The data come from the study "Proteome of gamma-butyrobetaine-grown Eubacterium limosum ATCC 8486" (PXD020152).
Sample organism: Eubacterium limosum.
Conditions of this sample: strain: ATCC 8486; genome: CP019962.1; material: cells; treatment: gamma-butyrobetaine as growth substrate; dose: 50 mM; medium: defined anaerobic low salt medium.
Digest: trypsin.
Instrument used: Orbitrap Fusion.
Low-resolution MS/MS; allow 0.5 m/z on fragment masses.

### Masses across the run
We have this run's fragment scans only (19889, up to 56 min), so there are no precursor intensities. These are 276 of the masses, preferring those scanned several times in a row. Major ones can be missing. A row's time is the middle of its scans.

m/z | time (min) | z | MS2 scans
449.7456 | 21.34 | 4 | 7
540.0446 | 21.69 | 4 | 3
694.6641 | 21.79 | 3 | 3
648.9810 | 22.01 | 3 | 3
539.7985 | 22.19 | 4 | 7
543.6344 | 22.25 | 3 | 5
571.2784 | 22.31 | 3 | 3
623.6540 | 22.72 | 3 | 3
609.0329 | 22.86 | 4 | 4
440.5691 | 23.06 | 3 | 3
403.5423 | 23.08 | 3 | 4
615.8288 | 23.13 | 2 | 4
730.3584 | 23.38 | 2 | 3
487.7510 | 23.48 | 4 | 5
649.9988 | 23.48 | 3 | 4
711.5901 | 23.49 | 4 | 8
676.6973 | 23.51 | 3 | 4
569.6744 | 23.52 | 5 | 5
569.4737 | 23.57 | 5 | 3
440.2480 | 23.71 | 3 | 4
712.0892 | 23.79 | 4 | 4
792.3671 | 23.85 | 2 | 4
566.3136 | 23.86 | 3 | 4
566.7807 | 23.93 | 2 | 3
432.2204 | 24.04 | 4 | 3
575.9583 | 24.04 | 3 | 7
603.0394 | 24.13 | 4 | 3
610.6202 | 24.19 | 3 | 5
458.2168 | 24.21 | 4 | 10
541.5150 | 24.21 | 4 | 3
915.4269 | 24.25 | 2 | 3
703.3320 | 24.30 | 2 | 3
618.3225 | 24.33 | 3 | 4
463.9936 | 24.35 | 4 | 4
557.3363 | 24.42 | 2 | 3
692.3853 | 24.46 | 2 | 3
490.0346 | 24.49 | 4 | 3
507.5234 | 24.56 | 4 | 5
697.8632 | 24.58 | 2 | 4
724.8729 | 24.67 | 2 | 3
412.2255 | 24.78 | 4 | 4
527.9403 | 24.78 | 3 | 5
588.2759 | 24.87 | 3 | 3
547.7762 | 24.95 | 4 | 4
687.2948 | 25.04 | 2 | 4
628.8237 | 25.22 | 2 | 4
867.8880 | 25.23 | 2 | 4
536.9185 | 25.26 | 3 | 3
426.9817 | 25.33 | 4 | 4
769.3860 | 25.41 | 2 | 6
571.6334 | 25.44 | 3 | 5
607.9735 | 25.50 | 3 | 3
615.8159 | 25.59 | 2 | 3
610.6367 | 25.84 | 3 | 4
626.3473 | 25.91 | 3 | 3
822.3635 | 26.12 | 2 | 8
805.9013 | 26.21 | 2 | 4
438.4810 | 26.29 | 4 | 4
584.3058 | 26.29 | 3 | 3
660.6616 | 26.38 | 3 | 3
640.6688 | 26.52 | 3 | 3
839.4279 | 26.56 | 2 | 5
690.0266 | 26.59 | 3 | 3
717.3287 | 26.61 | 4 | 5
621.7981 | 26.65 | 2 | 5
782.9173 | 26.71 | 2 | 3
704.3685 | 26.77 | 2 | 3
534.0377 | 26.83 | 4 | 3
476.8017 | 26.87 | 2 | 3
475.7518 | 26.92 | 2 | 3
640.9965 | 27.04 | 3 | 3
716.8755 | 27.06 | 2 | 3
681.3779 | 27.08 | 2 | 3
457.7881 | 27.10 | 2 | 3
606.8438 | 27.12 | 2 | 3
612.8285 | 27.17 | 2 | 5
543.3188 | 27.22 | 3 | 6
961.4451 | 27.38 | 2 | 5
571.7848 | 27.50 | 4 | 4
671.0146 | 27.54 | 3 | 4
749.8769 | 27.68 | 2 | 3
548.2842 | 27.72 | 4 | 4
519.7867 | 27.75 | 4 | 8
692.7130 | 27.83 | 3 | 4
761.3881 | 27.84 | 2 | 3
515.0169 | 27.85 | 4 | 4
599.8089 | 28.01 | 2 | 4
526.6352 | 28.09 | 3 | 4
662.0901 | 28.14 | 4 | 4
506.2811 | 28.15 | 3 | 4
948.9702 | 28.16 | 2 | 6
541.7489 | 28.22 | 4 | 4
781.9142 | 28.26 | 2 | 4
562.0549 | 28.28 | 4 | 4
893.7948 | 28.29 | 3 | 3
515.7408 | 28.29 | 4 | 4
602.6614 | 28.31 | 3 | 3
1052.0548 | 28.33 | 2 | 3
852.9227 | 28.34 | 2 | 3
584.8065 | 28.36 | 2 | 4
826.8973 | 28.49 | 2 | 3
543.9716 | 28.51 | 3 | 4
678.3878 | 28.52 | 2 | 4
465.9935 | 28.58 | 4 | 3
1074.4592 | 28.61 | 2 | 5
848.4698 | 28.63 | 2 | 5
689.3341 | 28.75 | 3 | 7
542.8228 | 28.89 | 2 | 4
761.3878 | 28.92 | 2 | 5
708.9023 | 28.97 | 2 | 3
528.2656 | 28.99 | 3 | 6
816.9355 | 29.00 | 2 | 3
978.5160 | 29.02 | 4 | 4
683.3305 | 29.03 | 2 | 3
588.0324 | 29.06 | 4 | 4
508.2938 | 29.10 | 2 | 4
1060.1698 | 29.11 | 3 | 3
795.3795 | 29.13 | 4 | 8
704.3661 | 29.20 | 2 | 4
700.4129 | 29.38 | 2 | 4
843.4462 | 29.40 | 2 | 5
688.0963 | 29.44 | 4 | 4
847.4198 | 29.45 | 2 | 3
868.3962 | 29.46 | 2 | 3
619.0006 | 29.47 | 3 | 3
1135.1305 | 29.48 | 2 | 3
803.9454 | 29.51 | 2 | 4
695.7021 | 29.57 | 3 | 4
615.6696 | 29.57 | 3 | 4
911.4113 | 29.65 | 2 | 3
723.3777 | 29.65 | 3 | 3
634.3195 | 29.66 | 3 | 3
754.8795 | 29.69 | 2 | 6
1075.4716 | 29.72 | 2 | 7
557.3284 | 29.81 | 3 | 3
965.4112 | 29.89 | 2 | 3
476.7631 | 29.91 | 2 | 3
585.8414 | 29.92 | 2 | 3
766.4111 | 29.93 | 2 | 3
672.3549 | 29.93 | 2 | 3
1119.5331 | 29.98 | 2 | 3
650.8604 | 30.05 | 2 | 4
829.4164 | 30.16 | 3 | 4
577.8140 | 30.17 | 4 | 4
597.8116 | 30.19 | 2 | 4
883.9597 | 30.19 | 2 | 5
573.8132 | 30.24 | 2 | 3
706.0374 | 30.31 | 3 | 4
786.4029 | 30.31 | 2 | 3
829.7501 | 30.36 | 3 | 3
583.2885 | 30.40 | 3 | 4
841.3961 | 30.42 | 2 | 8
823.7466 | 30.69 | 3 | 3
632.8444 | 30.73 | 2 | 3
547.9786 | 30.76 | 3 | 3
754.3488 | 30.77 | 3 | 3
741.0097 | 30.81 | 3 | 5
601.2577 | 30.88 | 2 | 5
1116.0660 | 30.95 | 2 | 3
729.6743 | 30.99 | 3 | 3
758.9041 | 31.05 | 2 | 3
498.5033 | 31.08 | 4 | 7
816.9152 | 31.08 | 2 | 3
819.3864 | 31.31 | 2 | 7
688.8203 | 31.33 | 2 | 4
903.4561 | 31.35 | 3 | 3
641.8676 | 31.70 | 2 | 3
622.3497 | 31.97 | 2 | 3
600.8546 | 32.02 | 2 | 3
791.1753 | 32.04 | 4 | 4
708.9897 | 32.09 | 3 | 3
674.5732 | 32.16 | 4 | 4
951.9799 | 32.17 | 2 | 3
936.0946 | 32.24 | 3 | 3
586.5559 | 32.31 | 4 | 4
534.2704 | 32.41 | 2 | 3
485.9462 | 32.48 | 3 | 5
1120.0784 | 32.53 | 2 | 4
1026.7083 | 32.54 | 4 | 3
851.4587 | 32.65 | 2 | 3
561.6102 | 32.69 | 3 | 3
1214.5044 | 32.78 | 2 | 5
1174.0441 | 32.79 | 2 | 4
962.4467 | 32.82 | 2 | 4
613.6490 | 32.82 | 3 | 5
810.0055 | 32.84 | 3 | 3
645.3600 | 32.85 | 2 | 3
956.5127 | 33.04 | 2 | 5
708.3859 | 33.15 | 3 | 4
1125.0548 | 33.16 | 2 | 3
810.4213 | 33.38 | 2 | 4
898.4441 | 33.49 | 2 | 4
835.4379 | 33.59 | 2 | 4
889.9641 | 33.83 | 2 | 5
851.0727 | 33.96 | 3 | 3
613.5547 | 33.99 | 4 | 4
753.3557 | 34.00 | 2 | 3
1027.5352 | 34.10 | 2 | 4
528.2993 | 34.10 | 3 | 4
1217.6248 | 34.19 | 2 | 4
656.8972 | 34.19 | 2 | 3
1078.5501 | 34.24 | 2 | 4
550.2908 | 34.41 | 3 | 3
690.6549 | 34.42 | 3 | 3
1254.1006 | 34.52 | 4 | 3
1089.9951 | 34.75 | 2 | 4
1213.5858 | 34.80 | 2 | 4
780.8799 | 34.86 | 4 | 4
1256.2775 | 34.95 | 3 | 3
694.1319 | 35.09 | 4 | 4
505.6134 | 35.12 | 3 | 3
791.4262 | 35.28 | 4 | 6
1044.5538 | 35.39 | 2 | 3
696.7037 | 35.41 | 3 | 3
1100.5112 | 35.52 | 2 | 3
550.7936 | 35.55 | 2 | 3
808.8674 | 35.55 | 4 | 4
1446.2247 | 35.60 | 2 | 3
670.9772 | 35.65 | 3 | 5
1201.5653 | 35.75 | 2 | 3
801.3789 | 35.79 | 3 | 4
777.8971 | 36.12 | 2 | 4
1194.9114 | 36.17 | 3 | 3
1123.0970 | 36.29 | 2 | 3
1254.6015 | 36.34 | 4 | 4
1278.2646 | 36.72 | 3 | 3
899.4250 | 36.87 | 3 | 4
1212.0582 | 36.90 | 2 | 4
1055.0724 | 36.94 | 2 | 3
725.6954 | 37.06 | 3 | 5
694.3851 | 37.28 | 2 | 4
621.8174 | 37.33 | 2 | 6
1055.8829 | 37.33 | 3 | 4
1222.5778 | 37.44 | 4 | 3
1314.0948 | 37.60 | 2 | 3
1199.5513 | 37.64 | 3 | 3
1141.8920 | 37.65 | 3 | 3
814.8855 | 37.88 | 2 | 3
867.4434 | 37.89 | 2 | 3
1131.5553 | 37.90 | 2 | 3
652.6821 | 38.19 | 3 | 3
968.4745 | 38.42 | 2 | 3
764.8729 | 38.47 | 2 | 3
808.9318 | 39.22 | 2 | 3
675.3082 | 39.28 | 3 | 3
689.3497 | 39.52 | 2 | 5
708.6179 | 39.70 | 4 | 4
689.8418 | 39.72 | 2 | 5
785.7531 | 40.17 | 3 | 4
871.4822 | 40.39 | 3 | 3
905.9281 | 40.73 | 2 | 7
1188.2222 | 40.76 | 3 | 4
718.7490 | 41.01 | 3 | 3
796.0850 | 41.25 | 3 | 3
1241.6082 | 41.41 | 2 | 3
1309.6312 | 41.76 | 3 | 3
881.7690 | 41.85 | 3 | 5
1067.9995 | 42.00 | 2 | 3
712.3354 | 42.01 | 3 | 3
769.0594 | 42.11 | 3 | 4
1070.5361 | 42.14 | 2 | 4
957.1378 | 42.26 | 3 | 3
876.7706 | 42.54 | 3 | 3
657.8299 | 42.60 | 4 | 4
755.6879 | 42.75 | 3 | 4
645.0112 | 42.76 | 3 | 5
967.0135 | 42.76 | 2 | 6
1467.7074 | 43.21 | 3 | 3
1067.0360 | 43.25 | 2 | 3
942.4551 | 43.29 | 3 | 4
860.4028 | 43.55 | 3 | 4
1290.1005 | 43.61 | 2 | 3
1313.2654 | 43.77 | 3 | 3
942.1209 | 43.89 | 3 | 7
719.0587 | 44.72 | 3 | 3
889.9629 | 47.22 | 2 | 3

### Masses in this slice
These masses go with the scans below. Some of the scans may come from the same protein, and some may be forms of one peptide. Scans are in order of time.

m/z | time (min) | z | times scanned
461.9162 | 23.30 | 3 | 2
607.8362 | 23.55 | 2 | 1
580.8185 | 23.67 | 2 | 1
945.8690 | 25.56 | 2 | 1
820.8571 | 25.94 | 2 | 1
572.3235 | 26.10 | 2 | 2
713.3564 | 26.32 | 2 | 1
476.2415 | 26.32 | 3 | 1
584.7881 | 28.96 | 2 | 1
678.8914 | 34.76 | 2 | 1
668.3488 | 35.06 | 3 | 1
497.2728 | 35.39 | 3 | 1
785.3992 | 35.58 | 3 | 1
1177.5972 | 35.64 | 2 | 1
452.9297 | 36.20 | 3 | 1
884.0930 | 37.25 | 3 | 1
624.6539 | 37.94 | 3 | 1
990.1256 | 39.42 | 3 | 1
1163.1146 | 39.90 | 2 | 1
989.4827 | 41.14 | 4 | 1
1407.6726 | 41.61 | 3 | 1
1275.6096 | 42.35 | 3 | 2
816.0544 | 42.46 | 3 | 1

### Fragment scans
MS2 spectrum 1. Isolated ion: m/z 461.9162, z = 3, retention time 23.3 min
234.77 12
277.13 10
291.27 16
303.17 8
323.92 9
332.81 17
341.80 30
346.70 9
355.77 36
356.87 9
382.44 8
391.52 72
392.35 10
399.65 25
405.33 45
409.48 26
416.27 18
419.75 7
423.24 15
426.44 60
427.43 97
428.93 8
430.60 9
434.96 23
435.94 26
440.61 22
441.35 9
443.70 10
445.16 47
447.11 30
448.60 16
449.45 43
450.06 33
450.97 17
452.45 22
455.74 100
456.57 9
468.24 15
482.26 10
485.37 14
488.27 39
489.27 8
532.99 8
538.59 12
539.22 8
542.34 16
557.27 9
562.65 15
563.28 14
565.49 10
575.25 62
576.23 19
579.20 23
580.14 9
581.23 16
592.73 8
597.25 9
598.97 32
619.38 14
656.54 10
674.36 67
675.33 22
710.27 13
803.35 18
Top hit: HKSDIEVSPMIK - confident
From: NADH dehydrogenase (B2M23_16040, A0AAC9W4I4)
Annotation: y4 (488.27); y5 (575.25); y6 (674.36); y7 (803.35); b4 (468.24); b4^2+ (234.77); b5 (581.23); b5^2+ (291.27); b6 (710.27); b6^2+ (355.77); b7^2+ (405.33); b11^2+ (619.38); y5-H2O (557.27); y4 isotope (489.27); y5 isotope (576.23); y6 isotope (675.33)

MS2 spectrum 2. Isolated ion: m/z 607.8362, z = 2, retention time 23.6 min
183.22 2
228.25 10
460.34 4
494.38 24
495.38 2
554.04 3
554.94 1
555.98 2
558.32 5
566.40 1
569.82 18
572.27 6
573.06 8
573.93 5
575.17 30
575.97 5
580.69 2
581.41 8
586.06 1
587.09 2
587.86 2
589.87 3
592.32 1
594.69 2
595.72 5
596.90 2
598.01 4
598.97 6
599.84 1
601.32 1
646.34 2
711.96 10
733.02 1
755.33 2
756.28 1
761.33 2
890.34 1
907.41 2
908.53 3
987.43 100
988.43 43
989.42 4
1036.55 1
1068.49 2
Top hit: VKPEDADSIIK - confident
From: NADH dehydrogenase (B2M23_16040, A0AAC9W4I4)
Annotation: y4 (460.34); y5 (575.17); y6 (646.34); y9 (987.43); y9^2+ (494.38); b2 (228.25); b7 (755.33); b10 (1068.49); precursor-H2O^2+ (598.97); y5 isotope (575.97); b7 isotope (756.28); y9 isotope (988.43)

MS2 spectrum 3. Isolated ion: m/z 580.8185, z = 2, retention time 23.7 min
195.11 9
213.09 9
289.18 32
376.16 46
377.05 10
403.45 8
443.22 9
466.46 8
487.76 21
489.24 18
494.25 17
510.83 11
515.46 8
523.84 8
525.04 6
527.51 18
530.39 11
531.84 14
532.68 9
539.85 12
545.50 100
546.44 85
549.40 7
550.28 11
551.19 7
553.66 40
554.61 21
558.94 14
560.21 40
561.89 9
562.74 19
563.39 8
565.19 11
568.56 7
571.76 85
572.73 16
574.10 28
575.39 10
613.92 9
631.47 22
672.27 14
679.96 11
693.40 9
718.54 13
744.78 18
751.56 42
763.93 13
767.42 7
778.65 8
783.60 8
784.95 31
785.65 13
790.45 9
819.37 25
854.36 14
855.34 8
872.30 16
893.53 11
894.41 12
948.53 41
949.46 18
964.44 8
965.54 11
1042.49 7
Top hit: VIETSAALSGGR - confident
From: Histidine--tRNA ligase (hisS, A0ABT5USL3)
Annotation: y3 (289.18); y4 (376.16); y5 (489.24); y6 (560.21); y7 (631.47); y8 (718.54); y9 (819.37); y10 (948.53); b2 (213.09); b4 (443.22); b5 (530.39); b7 (672.27); b9 (872.30); b2-H2O (195.11); b8-H2O (767.42); b9-H2O (854.36); precursor-H2O^2+ (571.76); y4 isotope (377.05); b9-H2O isotope (855.34); y10 isotope (949.46)

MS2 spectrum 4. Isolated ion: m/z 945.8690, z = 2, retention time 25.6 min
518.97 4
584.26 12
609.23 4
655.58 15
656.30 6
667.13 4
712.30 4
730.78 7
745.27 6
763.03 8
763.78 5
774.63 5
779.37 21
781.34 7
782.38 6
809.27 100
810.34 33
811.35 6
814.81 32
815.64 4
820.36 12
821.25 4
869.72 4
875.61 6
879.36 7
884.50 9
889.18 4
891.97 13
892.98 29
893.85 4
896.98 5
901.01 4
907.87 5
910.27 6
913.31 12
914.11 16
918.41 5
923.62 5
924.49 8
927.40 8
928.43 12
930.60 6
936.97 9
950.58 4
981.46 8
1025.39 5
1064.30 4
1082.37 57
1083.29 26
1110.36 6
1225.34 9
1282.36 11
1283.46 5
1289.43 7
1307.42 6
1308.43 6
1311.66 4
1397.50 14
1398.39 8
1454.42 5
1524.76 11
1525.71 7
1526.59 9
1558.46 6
Top hit: YVAC[Carbamidomethyl]N[Deamidated]GDEGDPGAFM[Oxidation]DR - confident
From: NADH dehydrogenase (B2M23_16040, A0AAC9W4I4)
Annotation: y4 (584.26); y5 (655.58); y6 (712.30); y7 (809.27); y8 (924.49); y9 (981.46); y10 (1110.36); y11 (1225.34); y12 (1282.36); y13 (1397.50); y14^2+ (779.37); y15^2+ (814.81); b5 (609.23); b7 (781.34); b8 (910.27); b10 (1082.37); b13 (1307.42); b14 (1454.42); b10-H2O (1064.30); b13-H2O (1289.43); precursor-H2O^2+ (936.97); y7 isotope (810.34); b10 isotope (1083.29); y12 isotope (1283.46); y13 isotope (1398.39)

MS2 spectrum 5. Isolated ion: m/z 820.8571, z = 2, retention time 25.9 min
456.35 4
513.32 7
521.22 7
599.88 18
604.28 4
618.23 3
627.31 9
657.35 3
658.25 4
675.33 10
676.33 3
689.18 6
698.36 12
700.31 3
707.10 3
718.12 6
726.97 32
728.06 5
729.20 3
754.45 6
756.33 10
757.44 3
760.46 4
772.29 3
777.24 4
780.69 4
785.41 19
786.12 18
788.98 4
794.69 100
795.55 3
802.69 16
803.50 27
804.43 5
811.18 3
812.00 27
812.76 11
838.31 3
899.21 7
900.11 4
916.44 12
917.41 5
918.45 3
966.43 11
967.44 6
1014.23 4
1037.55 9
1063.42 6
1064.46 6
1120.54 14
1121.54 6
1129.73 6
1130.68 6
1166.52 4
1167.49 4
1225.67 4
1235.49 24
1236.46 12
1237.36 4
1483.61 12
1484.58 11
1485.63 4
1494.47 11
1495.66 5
Top hit: STGC[Carbamidomethyl]N[Deamidated]GFC[Carbamidomethyl]ENGPIVK - confident
From: NADH dehydrogenase (B2M23_16040, A0AAC9W4I4)
Annotation: y4 (456.35); y5 (513.32); y6 (627.31); y7 (756.33); y8 (916.44); y9 (1063.42); y10 (1120.54); y11 (1235.49); y11^2+ (618.23); y12^2+ (698.36); y13^2+ (726.97); b5 (521.22); b9 (1014.23); b14 (1494.47); b11-H2O (1167.49); precursor-H2O^2+ (812.00); y7 isotope (757.44); y8 isotope (917.41); y10 isotope (1121.54); y11 isotope (1236.46); b14 isotope (1495.66)

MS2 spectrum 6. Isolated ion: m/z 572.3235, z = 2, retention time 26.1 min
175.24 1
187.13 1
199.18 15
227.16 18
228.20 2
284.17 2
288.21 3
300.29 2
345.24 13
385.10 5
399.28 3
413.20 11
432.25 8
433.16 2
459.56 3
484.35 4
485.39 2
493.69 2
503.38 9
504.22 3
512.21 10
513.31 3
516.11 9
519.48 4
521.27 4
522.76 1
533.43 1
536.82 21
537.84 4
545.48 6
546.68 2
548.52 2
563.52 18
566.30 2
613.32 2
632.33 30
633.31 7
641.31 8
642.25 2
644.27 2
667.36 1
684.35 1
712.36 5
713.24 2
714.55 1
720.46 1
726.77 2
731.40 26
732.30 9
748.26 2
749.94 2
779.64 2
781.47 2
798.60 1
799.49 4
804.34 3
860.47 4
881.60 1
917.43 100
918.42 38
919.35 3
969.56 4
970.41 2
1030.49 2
Top hit: IIGEVEASGIR - confident
From: NADH dehydrogenase (B2M23_16040, A0AAC9W4I4)
Annotation: y2 (288.21); y3 (345.24); y4 (432.25); y5 (503.38); y6 (632.33); y7 (731.40); y8 (860.47); y9 (917.43); y10 (1030.49); y10^2+ (516.11); b2 (227.16); b4 (413.20); b5 (512.21); b6 (641.31); b7 (712.36); b8 (799.49); b10 (969.56); b8-H2O (781.47); a2 (199.18); a5 (484.35); precursor-H2O^2+ (563.52); y4 isotope (433.16); y5 isotope (504.22); b5 isotope (513.31); y6 isotope (633.31); b6 isotope (642.25); b7 isotope (713.24); y7 isotope (732.30); y9 isotope (918.42); b10 isotope (970.41)

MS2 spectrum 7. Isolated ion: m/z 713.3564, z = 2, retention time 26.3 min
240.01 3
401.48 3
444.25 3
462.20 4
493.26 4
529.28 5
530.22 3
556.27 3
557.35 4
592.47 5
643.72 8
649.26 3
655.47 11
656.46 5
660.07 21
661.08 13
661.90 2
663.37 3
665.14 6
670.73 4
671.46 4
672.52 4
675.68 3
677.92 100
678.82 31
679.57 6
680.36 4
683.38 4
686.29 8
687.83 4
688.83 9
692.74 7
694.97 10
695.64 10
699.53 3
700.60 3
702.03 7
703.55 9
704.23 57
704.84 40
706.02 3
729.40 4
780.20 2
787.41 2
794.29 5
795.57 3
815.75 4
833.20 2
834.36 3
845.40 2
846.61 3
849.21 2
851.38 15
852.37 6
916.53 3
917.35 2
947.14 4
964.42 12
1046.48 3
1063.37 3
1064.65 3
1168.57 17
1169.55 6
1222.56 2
Top hit: EKGFLGDSVMGTGK - confident
From: NADH dehydrogenase (B2M23_16040, A0AAC9W4I4)
Annotation: y5 (493.26); y8 (794.29); y9 (851.38); y10 (964.42); y11^2+ (556.27); y12 (1168.57); b4 (462.20); b12 (1222.56); b4-H2O (444.25); b5-H2O (557.35); b7-H2O (729.40); b9-NH3 (916.53); b10-H2O (1046.48); precursor-H2O^2+ (704.23); y9 isotope (852.37); y12 isotope (1169.55)

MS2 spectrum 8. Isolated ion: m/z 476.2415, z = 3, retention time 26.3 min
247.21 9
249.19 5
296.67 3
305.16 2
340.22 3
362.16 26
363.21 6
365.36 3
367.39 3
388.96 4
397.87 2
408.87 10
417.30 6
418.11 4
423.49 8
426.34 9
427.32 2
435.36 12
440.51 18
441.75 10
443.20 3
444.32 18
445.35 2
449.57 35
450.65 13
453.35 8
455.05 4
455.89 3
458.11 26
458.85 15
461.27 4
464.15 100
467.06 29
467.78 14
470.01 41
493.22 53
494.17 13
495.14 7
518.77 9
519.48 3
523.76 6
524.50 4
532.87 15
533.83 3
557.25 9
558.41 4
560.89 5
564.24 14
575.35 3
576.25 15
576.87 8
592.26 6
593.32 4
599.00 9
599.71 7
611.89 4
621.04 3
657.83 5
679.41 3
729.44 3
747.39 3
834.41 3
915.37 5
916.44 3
Top hit: EKGFLGDSVMGTGK at M+1 - confident
From: NADH dehydrogenase (B2M23_16040, A0AAC9W4I4)
Annotation: y3 (305.16); y4 (362.16); y5 (493.22); y5^2+ (247.21); y6 (592.26); y7 (679.41); y7^2+ (340.22); y8^2+ (397.87); y9^2+ (426.34); b7 (747.39); b8 (834.41); b9^2+ (467.06); b10^2+ (532.87); b12^2+ (611.89); b4-H2O (444.32); b5-H2O (557.25); b8-H2O^2+ (408.87); precursor-H2O^3+ (470.01); y4 isotope (363.21); b4-H2O isotope (445.35); y5 isotope (494.17); b5-H2O isotope (558.41)

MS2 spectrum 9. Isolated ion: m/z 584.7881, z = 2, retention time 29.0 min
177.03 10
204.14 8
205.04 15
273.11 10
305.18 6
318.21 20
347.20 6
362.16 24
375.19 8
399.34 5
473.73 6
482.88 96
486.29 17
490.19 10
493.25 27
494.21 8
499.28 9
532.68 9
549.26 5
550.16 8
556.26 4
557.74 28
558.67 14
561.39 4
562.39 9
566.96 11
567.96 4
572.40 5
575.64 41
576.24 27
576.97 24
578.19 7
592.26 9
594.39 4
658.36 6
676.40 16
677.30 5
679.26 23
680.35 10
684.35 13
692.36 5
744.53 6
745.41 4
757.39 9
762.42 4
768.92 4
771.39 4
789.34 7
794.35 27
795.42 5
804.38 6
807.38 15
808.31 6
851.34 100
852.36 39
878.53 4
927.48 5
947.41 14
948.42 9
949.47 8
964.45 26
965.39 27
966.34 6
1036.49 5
Relative to scan 7, the neutral mass is about 257.14 Da lighter. Shared peaks include that scan's y5, y8, y9, y10 and y11^2+. Moved by the same mass: scan 7's b4 to 205.04 (b2 here), b12 to 965.39 (b10 here).
Top hit: GFLGDSVMGTGK - confident
From: NADH dehydrogenase (B2M23_16040, A0AAC9W4I4)
Annotation: y2 (204.14); y3 (305.18); y4 (362.16); y5 (493.25); y6 (592.26); y7 (679.26); y8 (794.35); y9 (851.34); y10 (964.45); y10^2+ (482.88); y11^2+ (556.26); b2 (205.04); b3 (318.21); b4 (375.19); b5 (490.19); b7 (676.40); b8 (807.38); b10 (965.39); b7-H2O (658.36); b8-H2O (789.34); a2 (177.03); a4 (347.20); a6 (549.26); b10-H2O or y10-NH3 (947.41); precursor-H2O^2+ (575.64); y5 isotope (494.21); b7 isotope (677.30); y7 isotope (680.35); y8 isotope (795.42); b8 isotope (808.31); y9 isotope (852.36); b10 isotope (966.34)

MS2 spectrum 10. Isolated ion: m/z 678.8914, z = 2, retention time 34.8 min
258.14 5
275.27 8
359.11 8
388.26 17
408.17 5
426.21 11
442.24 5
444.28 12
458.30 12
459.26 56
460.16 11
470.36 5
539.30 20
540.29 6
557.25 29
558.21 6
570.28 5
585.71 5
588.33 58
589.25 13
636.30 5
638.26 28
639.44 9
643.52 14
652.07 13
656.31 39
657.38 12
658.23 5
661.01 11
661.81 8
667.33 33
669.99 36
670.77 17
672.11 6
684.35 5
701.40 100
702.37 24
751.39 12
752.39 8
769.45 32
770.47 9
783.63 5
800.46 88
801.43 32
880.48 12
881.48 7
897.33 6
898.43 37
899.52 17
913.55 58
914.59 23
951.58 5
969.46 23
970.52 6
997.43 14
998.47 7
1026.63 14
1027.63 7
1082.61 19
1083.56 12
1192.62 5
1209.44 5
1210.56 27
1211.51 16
Top hit: AN[Deamidated]GSLLVLEALQK - confident
From: NADH dehydrogenase (B2M23_16040, A0AAC9W4I4)
Annotation: y2 (275.27); y3 (388.26); y4 (459.26); y5 (588.33); y6 (701.40); y7 (800.46); y8 (913.55); y9 (1026.63); y12^2+ (643.52); b5 (444.28); b6 (557.25); b7 (656.31); b8 (769.45); b9 (898.43); b10 (969.46); b11 (1082.61); b12 (1210.56); y2-NH3 (258.14); y4-NH3 (442.24); y5-H2O (570.28); y6-NH3 (684.35); b5-H2O (426.21); b6-H2O (539.30); b7-H2O (638.26); b8-H2O (751.39); b9-H2O (880.48); b10-H2O (951.58); b12-H2O (1192.62); precursor-H2O^2+ (669.99); y4 isotope (460.16); b6 isotope (558.21); y5 isotope (589.25); b7-H2O isotope (639.44); b7 isotope (657.38); y6 isotope (702.37); b8 isotope (770.47); y7 isotope (801.43); b9 isotope (899.52); y8 isotope (914.59); b10 isotope (970.52); y9 isotope (1027.63); b11 isotope (1083.56); b12 isotope (1211.51)

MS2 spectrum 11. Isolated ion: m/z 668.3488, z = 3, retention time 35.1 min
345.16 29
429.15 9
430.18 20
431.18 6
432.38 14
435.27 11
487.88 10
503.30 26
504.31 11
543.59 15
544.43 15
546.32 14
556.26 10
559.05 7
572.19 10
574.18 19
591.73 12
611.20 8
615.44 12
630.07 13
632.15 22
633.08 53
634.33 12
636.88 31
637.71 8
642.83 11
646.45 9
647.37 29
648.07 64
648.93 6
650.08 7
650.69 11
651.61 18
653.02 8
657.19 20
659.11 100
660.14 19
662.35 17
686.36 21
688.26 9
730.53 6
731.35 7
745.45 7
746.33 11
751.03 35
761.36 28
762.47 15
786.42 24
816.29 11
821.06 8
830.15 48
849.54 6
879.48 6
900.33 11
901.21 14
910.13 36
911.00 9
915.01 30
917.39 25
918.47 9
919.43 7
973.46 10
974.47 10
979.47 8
Relative to scan 6, the neutral mass is about 859.39 Da heavier. Recurring here: scan 6's y3, y4, y5, y6, y7 and y9.
Top hit: ALSMDADRIIGEVEASGIR - confident
From: NADH dehydrogenase (B2M23_16040, A0AAC9W4I4)
Annotation: y3 (345.16); y4 (432.38); y5 (503.30); y6 (632.15); y7 (731.35); y9 (917.39); y12^2+ (650.69); y17^2+ (910.13); b9 (973.46); b12^2+ (636.88); b14^2+ (751.03); b15^2+ (786.42); b16^2+ (830.15); b18^2+ (915.01); b16-H2O^2+ (821.06); b17-H2O^2+ (849.54); b13^2+ or b7-H2O (686.36); precursor-H2O^3+ (662.35); y5 isotope (504.31); y9 isotope (918.47)

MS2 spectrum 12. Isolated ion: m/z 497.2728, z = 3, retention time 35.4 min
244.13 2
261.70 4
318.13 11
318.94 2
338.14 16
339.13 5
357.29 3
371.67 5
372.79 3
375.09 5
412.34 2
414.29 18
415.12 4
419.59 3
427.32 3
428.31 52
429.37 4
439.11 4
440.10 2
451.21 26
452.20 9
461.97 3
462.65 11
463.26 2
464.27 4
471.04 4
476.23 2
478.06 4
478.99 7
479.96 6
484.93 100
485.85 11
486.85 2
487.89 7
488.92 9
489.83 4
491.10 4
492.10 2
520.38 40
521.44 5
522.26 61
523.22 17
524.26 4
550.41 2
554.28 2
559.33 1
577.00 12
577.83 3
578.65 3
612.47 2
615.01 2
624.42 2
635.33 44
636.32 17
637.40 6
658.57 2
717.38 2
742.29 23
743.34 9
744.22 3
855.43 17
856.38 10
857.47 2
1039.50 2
Top hit: DQLEQQILAIYR - confident
From: Histidine--tRNA ligase (hisS, A0ABT5USL3)
Annotation: y2 (338.14); y3 (451.21); y4 (522.26); y4^2+ (261.70); y5 (635.33); y5^2+ (318.13); b2 (244.13); b6 (742.29); b6^2+ (371.67); b7 (855.43); b7^2+ (428.31); b8^2+ (484.93); b9 (1039.50); b9^2+ (520.38); b10^2+ (577.00); y3 isotope (452.20); y4 isotope (523.22); y5 isotope (636.32); b6 isotope (743.34); b7 isotope (856.38)

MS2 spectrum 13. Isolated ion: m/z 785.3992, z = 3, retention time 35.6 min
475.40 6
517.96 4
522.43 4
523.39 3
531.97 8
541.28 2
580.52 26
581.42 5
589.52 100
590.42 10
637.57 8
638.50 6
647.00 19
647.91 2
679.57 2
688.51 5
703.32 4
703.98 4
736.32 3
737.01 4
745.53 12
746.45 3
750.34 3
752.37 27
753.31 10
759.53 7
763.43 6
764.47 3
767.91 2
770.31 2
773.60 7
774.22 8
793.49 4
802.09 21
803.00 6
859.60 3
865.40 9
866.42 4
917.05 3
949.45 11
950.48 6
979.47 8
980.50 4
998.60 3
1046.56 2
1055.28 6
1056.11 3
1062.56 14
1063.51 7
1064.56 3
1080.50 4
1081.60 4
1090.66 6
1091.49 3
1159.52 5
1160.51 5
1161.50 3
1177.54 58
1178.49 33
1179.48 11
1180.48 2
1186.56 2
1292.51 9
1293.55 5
Top hit: WVLHNIGEIDPTNIDDYIAR - confident
From: NADH dehydrogenase (B2M23_16040, A0AAC9W4I4)
Annotation: y6 (752.37); y7 (865.40); y8 (979.47); y9 (1080.50); y11 (1292.51); y11^2+ (647.00); y12^2+ (703.32); y13^2+ (767.91); b6 (763.43); b8 (949.45); b9 (1062.56); b9^2+ (531.97); b12^2+ (688.51); b13^2+ (745.53); b14^2+ (802.09); b15^2+ (859.60); b16^2+ (917.05); b17^2+ (998.60); b19^2+ (1090.66); b10-H2O^2+ or y10-H2O^2+ (580.52); y10^2+ or b10^2+ (589.52); y10 or b10 (1177.54); y6 isotope (753.31); b6 isotope (764.47); y7 isotope (866.42); b8 isotope (950.48); y8 isotope (980.50); y11 isotope (1293.55)

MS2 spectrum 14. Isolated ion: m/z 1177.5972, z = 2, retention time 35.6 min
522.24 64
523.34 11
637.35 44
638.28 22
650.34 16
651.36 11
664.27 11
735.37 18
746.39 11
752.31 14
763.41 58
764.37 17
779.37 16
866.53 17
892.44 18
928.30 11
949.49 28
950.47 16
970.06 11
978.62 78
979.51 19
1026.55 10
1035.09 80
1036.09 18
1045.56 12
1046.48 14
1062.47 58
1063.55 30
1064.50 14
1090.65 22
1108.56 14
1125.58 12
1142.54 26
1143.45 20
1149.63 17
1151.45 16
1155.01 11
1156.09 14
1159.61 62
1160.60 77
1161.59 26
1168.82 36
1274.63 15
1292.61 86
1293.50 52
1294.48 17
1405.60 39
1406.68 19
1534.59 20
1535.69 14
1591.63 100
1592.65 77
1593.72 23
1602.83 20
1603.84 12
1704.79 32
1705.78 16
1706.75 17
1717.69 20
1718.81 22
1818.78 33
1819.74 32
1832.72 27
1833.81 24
Same neutral mass as scan 13, in a different charge state and at about the same time. The peaks in common include that scan's b6, b8, b9, b19^2+, y6 and y11.
Top hit: WVLHNIGEIDPTNIDDYIAR - confident
From: NADH dehydrogenase (B2M23_16040, A0AAC9W4I4)
Annotation: y4 (522.24); y5 (637.35); y6 (752.31); y11 (1292.61); y12 (1405.60); y13 (1534.59); y14 (1591.63); y15 (1704.79); y16 (1818.78); y17^2+ (978.62); y18^2+ (1035.09); b5 (650.34); b6 (763.41); b8 (949.49); b9 (1062.47); b11 (1274.63); b14 (1602.83); b15 (1717.69); b16 (1832.72); b19^2+ (1090.65); b6-NH3 (746.39); b9-NH3 (1045.56); a6 (735.37); precursor-H2O^2+ (1168.82); y4 isotope (523.34); y5 isotope (638.28); b6 isotope (764.37); b8 isotope (950.47); b9 isotope (1063.55); y11 isotope (1293.50); y12 isotope (1406.68); y13 isotope (1535.69); y14 isotope (1592.65); b14 isotope (1603.84); y15 isotope (1705.78); b15 isotope (1718.81); y16 isotope (1819.74); b16 isotope (1833.81)

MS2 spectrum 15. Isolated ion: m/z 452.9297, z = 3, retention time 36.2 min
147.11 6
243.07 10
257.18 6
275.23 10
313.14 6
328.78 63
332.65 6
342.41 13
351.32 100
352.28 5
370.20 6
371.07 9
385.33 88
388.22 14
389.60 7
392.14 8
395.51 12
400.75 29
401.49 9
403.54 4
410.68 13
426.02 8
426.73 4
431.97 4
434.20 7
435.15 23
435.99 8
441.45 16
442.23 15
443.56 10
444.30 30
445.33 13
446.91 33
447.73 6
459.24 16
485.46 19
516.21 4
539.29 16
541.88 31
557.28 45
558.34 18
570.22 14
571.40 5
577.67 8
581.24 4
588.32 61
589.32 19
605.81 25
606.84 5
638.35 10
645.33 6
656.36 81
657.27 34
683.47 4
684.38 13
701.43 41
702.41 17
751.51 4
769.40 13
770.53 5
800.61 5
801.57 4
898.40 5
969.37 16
Same neutral mass as scan 10, at another charge. Shared peaks include scan 10's b9, b10, y2, y3, y4, y5, y6 and y7.
Top hit: AN[Deamidated]GSLLVLEALQK - fairly confident
From: NADH dehydrogenase (B2M23_16040, A0AAC9W4I4)
Annotation: y1 (147.11); y2 (275.23); y3 (388.22); y4 (459.24); y5 (588.32); y6 (701.43); y6^2+ (351.32); y7 (800.61); y7^2+ (400.75); b5 (444.30); b7 (656.36); b7^2+ (328.78); b8 (769.40); b8^2+ (385.33); b9 (898.40); b10 (969.37); b10^2+ (485.46); b11^2+ (541.88); b12^2+ (605.81); y2-H2O (257.18); y3-H2O (370.20); y5-H2O (570.22); y6-NH3 (684.38); y6-H2O^2+ (342.41); b4-H2O (313.14); b6-H2O (539.29); b7-H2O (638.35); b8-H2O (751.51); b6 or y10^2+ (557.28); precursor-H2O^3+ (446.91); y5-H2O isotope (571.40); y5 isotope (589.32); b7 isotope (657.27); y6 isotope (702.41); b8 isotope (770.53)

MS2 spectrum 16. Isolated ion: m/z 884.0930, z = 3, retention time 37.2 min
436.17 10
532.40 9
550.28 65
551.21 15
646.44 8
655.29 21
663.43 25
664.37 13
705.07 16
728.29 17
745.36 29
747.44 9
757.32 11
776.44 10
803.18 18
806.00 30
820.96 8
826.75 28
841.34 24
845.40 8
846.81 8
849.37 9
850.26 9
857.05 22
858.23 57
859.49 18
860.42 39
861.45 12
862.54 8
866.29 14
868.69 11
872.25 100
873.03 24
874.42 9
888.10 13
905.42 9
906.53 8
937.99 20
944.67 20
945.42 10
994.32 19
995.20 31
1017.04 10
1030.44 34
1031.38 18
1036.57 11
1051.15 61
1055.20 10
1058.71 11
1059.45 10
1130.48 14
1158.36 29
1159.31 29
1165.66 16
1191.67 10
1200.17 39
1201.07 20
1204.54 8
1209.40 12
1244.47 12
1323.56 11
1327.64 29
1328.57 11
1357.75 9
Top hit: QC[Carbamidomethyl]DIDIIGDPTVSAEMELINTTSK - confident
From: Histidine--tRNA ligase (hisS, A0ABT5USL3)
Annotation: y4 (436.17); y5 (550.28); y6 (663.43); y7 (776.44); y8 (905.42); y9 (1036.57); y10 (1165.66); y12 (1323.56); y16^2+ (868.69); b6 (745.36); b7 (858.23); b9 (1030.44); b12 (1327.64); b17^2+ (937.99); b19^2+ (1051.15); b6-NH3 (728.29); b7-NH3 (841.34); b12-H2O^2+ (655.29); b22-H2O^2+ (1200.17); y5 isotope (551.21); b9 isotope (1031.38); b12 isotope (1328.57)

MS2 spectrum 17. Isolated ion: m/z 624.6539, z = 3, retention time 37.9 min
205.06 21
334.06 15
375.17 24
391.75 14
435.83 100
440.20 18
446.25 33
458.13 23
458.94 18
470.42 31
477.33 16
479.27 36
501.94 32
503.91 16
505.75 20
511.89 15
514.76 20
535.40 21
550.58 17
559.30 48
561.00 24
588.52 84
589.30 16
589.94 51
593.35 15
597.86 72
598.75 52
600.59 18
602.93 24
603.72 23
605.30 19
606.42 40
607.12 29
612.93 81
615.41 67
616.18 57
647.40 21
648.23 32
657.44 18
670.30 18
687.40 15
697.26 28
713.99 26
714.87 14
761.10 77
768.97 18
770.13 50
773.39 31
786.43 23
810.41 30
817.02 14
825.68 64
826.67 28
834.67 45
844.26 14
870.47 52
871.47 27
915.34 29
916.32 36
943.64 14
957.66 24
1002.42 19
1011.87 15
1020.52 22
Top hit: GFEFDTFASPTIIGEIK - confident
From: RNA polymerase subunit sigma-70 (B2M23_11790, A0AAC9QV96)
Annotation: y4 (446.25); y5 (559.30); y7 (773.39); y8 (870.47); y8^2+ (435.83); y9 (957.66); y9^2+ (479.27); y10^2+ (514.76); y11^2+ (588.52); y14^2+ (770.13); y15^2+ (834.67); b2 (205.06); b3 (334.06); b6 (697.26); b7 (844.26); b8 (915.34); b8^2+ (458.13); b9 (1002.42); b9^2+ (501.94); b12^2+ (657.44); b13^2+ (713.99); b12-H2O^2+ (648.23); y8 isotope (871.47)

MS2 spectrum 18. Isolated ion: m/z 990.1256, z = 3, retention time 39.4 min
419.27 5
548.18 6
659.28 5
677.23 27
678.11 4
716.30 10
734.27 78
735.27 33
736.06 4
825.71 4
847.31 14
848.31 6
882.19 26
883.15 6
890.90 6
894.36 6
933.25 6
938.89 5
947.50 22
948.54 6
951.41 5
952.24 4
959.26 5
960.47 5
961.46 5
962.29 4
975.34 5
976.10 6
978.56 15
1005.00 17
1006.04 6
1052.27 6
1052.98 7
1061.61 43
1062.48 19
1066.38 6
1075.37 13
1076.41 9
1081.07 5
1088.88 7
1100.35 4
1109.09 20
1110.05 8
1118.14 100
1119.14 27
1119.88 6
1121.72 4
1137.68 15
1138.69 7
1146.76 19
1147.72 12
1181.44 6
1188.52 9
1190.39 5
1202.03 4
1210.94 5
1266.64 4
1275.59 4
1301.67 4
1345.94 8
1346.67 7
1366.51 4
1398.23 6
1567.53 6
Top hit: SLSTEFESNADGQEATLLDLIGEEDER - fairly confident
From: RNA polymerase subunit sigma-70 (B2M23_11790, A0AAC9QV96)
Annotation: y3 (419.27); y4 (548.18); y5 (677.23); y6 (734.27); y7 (847.31); y9 (1075.37); y10 (1188.52); y11 (1301.67); y16^2+ (894.36); b10 (1066.38); b11 (1181.44); b13 (1366.51); b17^2+ (890.90); b18^2+ (947.50); b19^2+ (1005.00); b20^2+ (1061.61); b21^2+ (1118.14); b22^2+ (1146.76); b23^2+ (1210.94); b24^2+ (1275.59); y5-H2O (659.28); y6-H2O (716.30); y18-H2O^2+ (978.56); b21-H2O^2+ (1109.09); b22-H2O^2+ (1137.68); b23-H2O^2+ (1202.03); b24-H2O^2+ (1266.64); y5 isotope (678.11); y6 isotope (735.27); y7 isotope (848.31); y9 isotope (1076.41)

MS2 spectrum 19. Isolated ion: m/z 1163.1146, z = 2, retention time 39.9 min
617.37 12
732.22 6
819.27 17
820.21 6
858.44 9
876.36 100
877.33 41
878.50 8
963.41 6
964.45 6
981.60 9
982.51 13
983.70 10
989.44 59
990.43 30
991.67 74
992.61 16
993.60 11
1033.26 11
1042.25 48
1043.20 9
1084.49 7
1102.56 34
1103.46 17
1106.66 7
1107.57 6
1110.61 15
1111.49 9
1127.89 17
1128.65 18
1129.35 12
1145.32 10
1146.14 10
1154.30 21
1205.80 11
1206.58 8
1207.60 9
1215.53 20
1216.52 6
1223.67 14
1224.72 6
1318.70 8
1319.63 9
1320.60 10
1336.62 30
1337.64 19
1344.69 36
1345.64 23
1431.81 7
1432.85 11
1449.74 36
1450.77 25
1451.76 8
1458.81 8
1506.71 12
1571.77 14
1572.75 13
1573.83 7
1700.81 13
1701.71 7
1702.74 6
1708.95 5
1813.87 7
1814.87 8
Top hit: IETPALENIELLLGSDGGENLK - confident
From: Histidine--tRNA ligase (hisS, A0ABT5USL3)
Annotation: y6 (617.37); y7 (732.22); y8 (819.27); y9 (876.36); y10 (989.44); y11 (1102.56); y12 (1215.53); y13 (1344.69); y15 (1571.77); y16 (1700.81); y17 (1813.87); y19^2+ (991.67); y20^2+ (1042.25); y21^2+ (1106.66); b9 (981.60); b10 (1110.61); b11 (1223.67); b12 (1336.62); b13 (1449.74); b14 (1506.71); b16 (1708.95); y9-H2O (858.44); y11-H2O (1084.49); y19-H2O^2+ (982.51); b9-H2O (963.41); b12-H2O (1318.70); b12-NH3 (1319.63); b13-H2O (1431.81); precursor-H2O^2+ (1154.30); y8 isotope (820.21); y9 isotope (877.33); y10 isotope (990.43); y11 isotope (1103.46); b10 isotope (1111.49); y12 isotope (1216.52); b11 isotope (1224.72); b12 isotope (1337.64); y13 isotope (1345.64); b13 isotope (1450.77); y15 isotope (1572.75); y16 isotope (1701.71); y17 isotope (1814.87)

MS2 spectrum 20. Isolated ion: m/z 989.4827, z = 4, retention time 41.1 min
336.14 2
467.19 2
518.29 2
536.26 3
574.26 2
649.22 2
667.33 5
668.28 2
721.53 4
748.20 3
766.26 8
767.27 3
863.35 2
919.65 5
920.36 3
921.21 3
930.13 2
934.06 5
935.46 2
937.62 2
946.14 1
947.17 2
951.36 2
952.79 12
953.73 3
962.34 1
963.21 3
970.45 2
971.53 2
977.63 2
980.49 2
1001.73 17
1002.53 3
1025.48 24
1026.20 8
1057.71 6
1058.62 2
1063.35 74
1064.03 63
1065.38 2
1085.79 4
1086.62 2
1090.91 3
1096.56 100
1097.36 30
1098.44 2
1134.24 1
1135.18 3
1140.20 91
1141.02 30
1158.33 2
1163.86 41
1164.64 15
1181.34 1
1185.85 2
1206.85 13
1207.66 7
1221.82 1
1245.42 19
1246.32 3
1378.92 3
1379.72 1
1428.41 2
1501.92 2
Top hit: GYDEAMVNAFVDEAATVTLDNIGDKVDEPEAVADLKK at M+2 - fairly confident
From: Histidine--tRNA ligase (hisS, A0ABT5USL3)
Annotation: y9 (970.45); y20^2+ (1085.79); y21^2+ (1135.18); y26^2+ (1378.92); y26^3+ (919.65); y27^2+ (1428.41); y27^3+ (952.79); y28^3+ (1001.73); y29^3+ (1025.48); y30^3+ (1063.35); y31^3+ (1096.56); y32^3+ (1140.20); y33^3+ (1163.86); y34^3+ (1206.85); y35^3+ (1245.42); b3 (336.14); b5 (536.26); b6 (667.33); b7 (766.26); b9 (951.36); y19-H2O^2+ (1026.20); b6-H2O (649.22); b8-NH3 (863.35); b18-H2O^2+ (934.06); b6 isotope (668.28); b7 isotope (767.27)

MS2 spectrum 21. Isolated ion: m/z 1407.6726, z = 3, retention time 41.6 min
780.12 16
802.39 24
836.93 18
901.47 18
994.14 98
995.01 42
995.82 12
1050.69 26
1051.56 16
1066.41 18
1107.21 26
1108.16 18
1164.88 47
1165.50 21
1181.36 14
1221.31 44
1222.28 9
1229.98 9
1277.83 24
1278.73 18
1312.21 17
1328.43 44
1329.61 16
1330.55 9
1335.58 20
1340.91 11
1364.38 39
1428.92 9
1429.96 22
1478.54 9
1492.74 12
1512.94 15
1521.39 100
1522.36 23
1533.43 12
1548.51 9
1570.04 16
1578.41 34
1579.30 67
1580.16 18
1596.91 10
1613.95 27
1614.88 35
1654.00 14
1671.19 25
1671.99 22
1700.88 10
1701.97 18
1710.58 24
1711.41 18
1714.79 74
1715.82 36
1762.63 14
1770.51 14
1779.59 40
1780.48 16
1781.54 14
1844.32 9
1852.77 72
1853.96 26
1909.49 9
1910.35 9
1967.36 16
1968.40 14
Top hit: SLSTEFESNADGQEATLLDLIGEEDERIENIGNVEDLR - confident
From: RNA polymerase subunit sigma-70 (B2M23_11790, A0AAC9QV96)
Annotation: y7 (802.39); y17^2+ (994.14); y18^2+ (1050.69); y19^2+ (1107.21); y20^2+ (1164.88); y21^2+ (1221.31); y22^2+ (1277.83); y23^2+ (1328.43); y26^2+ (1492.74); y28^2+ (1578.41); y29^2+ (1613.95); y30^2+ (1671.19); y31^2+ (1714.79); y33^2+ (1852.77); y35^3+ (1312.21); b10 (1066.41); b11 (1181.36); b29^2+ (1596.91); b30^2+ (1654.00); b31^2+ (1710.58); b14-NH3 (1478.54); b36^2+ or y35^2+ (1967.36)

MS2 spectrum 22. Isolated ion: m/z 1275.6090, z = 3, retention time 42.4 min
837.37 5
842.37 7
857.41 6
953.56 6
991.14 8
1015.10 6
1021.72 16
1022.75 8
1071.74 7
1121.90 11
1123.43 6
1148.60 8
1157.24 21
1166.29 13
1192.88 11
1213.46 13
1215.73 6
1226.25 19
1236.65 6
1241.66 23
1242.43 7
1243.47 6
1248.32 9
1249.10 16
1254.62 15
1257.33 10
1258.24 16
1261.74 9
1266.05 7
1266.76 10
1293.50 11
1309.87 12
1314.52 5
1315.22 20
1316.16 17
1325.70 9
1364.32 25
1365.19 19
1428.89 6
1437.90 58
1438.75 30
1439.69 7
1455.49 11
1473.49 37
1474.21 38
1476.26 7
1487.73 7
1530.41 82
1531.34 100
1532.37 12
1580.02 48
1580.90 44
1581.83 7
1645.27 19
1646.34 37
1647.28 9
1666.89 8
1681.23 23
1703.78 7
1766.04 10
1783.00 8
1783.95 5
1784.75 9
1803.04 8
Top hit: GYDEAMVNAFVDEAATVTLDNIGDKVDEPEAVADLK - confident
From: Histidine--tRNA ligase (hisS, A0ABT5USL3)
Annotation: y8 (842.37); y19^2+ (1021.72); y21^2+ (1121.90); y22^2+ (1157.24); y23^2+ (1192.88); y24^2+ (1257.33); y25^2+ (1314.52); y26^2+ (1364.32); y27^2+ (1437.90); y28^2+ (1473.49); y29^2+ (1530.41); y30^2+ (1580.02); y31^2+ (1645.27); y34^2+ (1803.04); y9-H2O (953.56); y32^2+ or b32-H2O^2+ (1681.23)

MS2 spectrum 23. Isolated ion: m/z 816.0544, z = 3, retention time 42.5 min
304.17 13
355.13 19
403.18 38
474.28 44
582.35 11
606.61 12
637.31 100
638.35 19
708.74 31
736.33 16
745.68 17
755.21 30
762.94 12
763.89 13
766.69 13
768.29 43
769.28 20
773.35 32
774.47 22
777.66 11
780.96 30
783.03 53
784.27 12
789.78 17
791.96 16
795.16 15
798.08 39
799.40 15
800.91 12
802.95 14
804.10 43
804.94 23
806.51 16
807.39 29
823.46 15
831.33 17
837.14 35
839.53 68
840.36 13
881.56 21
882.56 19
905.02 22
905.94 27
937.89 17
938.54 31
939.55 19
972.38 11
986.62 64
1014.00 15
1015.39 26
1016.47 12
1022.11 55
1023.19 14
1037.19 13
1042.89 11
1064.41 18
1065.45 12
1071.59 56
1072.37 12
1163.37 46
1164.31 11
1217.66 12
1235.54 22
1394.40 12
Top hit: SNDVEDIYQVAC[Carbamidomethyl]LGLMYAVER at M+1 - confident
From: RNA polymerase subunit sigma-70 (B2M23_11790, A0AAC9QV96)
Annotation: y2 (304.17); y3 (403.18); y4 (474.28); y5 (637.31); y6 (768.29); y7 (881.56); y8 (938.54); y10^2+ (606.61); y14^2+ (837.14); y17^2+ (1015.39); b7 (773.35); b9 (1064.41); b10 (1163.37); b10^2+ (582.35); b14^2+ (783.03); b15^2+ (839.53); b16^2+ (905.02); b17^2+ (986.62); b18^2+ (1022.11); b19^2+ (1071.59); y13^2+ or b7-H2O (755.21); y5 isotope (638.35); y6 isotope (769.28); y8 isotope (939.55); b9 isotope (1065.45); b10 isotope (1164.31)

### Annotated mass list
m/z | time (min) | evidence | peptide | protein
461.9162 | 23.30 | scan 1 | HKSDIEVSPMIK | NADH dehydrogenase (A0AAC9W4I4)
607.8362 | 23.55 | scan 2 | VKPEDADSIIK | NADH dehydrogenase (A0AAC9W4I4)
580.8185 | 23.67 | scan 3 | VIETSAALSGGR | hisS
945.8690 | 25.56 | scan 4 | YVAC[Carbamidomethyl]N[Deamidated]GDEGDPGAFM[Oxidation]DR | NADH dehydrogenase (A0AAC9W4I4)
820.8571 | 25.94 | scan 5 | STGC[Carbamidomethyl]N[Deamidated]GFC[Carbamidomethyl]ENGPIVK | NADH dehydrogenase (A0AAC9W4I4)
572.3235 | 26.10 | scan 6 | IIGEVEASGIR | NADH dehydrogenase (A0AAC9W4I4)
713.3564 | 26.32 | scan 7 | EKGFLGDSVMGTGK | NADH dehydrogenase (A0AAC9W4I4)
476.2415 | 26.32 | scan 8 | EKGFLGDSVMGTGK at M+1 | NADH dehydrogenase (A0AAC9W4I4)
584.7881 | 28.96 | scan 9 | GFLGDSVMGTGK | NADH dehydrogenase (A0AAC9W4I4)
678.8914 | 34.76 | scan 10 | AN[Deamidated]GSLLVLEALQK | NADH dehydrogenase (A0AAC9W4I4)
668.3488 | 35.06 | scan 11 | ALSMDADRIIGEVEASGIR | NADH dehydrogenase (A0AAC9W4I4)
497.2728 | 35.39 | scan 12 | DQLEQQILAIYR | hisS
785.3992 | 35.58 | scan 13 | WVLHNIGEIDPTNIDDYIAR | NADH dehydrogenase (A0AAC9W4I4)
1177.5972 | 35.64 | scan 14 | WVLHNIGEIDPTNIDDYIAR | NADH dehydrogenase (A0AAC9W4I4)
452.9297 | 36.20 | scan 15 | AN[Deamidated]GSLLVLEALQK | NADH dehydrogenase (A0AAC9W4I4)
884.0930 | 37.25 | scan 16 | QC[Carbamidomethyl]DIDIIGDPTVSAEMELINTTSK | hisS
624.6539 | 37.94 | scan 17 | GFEFDTFASPTIIGEIK | RNA polymerase subunit sigma-70 (A0AAC9QV96)
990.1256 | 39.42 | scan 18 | SLSTEFESNADGQEATLLDLIGEEDER | RNA polymerase subunit sigma-70 (A0AAC9QV96)
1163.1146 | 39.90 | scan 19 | IETPALENIELLLGSDGGENLK | hisS
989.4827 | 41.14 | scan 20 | GYDEAMVNAFVDEAATVTLDNIGDKVDEPEAVADLKK at M+2 | hisS
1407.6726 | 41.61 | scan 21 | SLSTEFESNADGQEATLLDLIGEEDERIENIGNVEDLR | RNA polymerase subunit sigma-70 (A0AAC9QV96)
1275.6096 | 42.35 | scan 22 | GYDEAMVNAFVDEAATVTLDNIGDKVDEPEAVADLK | hisS
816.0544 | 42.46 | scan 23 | SNDVEDIYQVAC[Carbamidomethyl]LGLMYAVER at M+1 | RNA polymerase subunit sigma-70 (A0AAC9QV96)

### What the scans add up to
- Scans 1, 2, 4, 5, 6, 7, 8, 9, 10, 11, 13, 14 and 15: 10 peptides of NADH dehydrogenase (B2M23_16040, A0AAC9W4I4). These scans cover residues 15-27, 32-58, 69-79, 116-135, 144-162, 187-203 and 253-266 of its 599 residues.
- Scans 3, 12, 16, 19, 20 and 22: 6 peptides of Histidine--tRNA ligase (hisS, A0ABT5USL3). These scans cover residues 25-36, 43-64, 139-162 and 222-270 of its 414 residues.
- Scans 17, 18, 21 and 23: 4 peptides of RNA polymerase subunit sigma-70 (B2M23_11790, A0AAC9QV96). These scans cover residues 50-70, 76-92 and 160-197 of its 250 residues.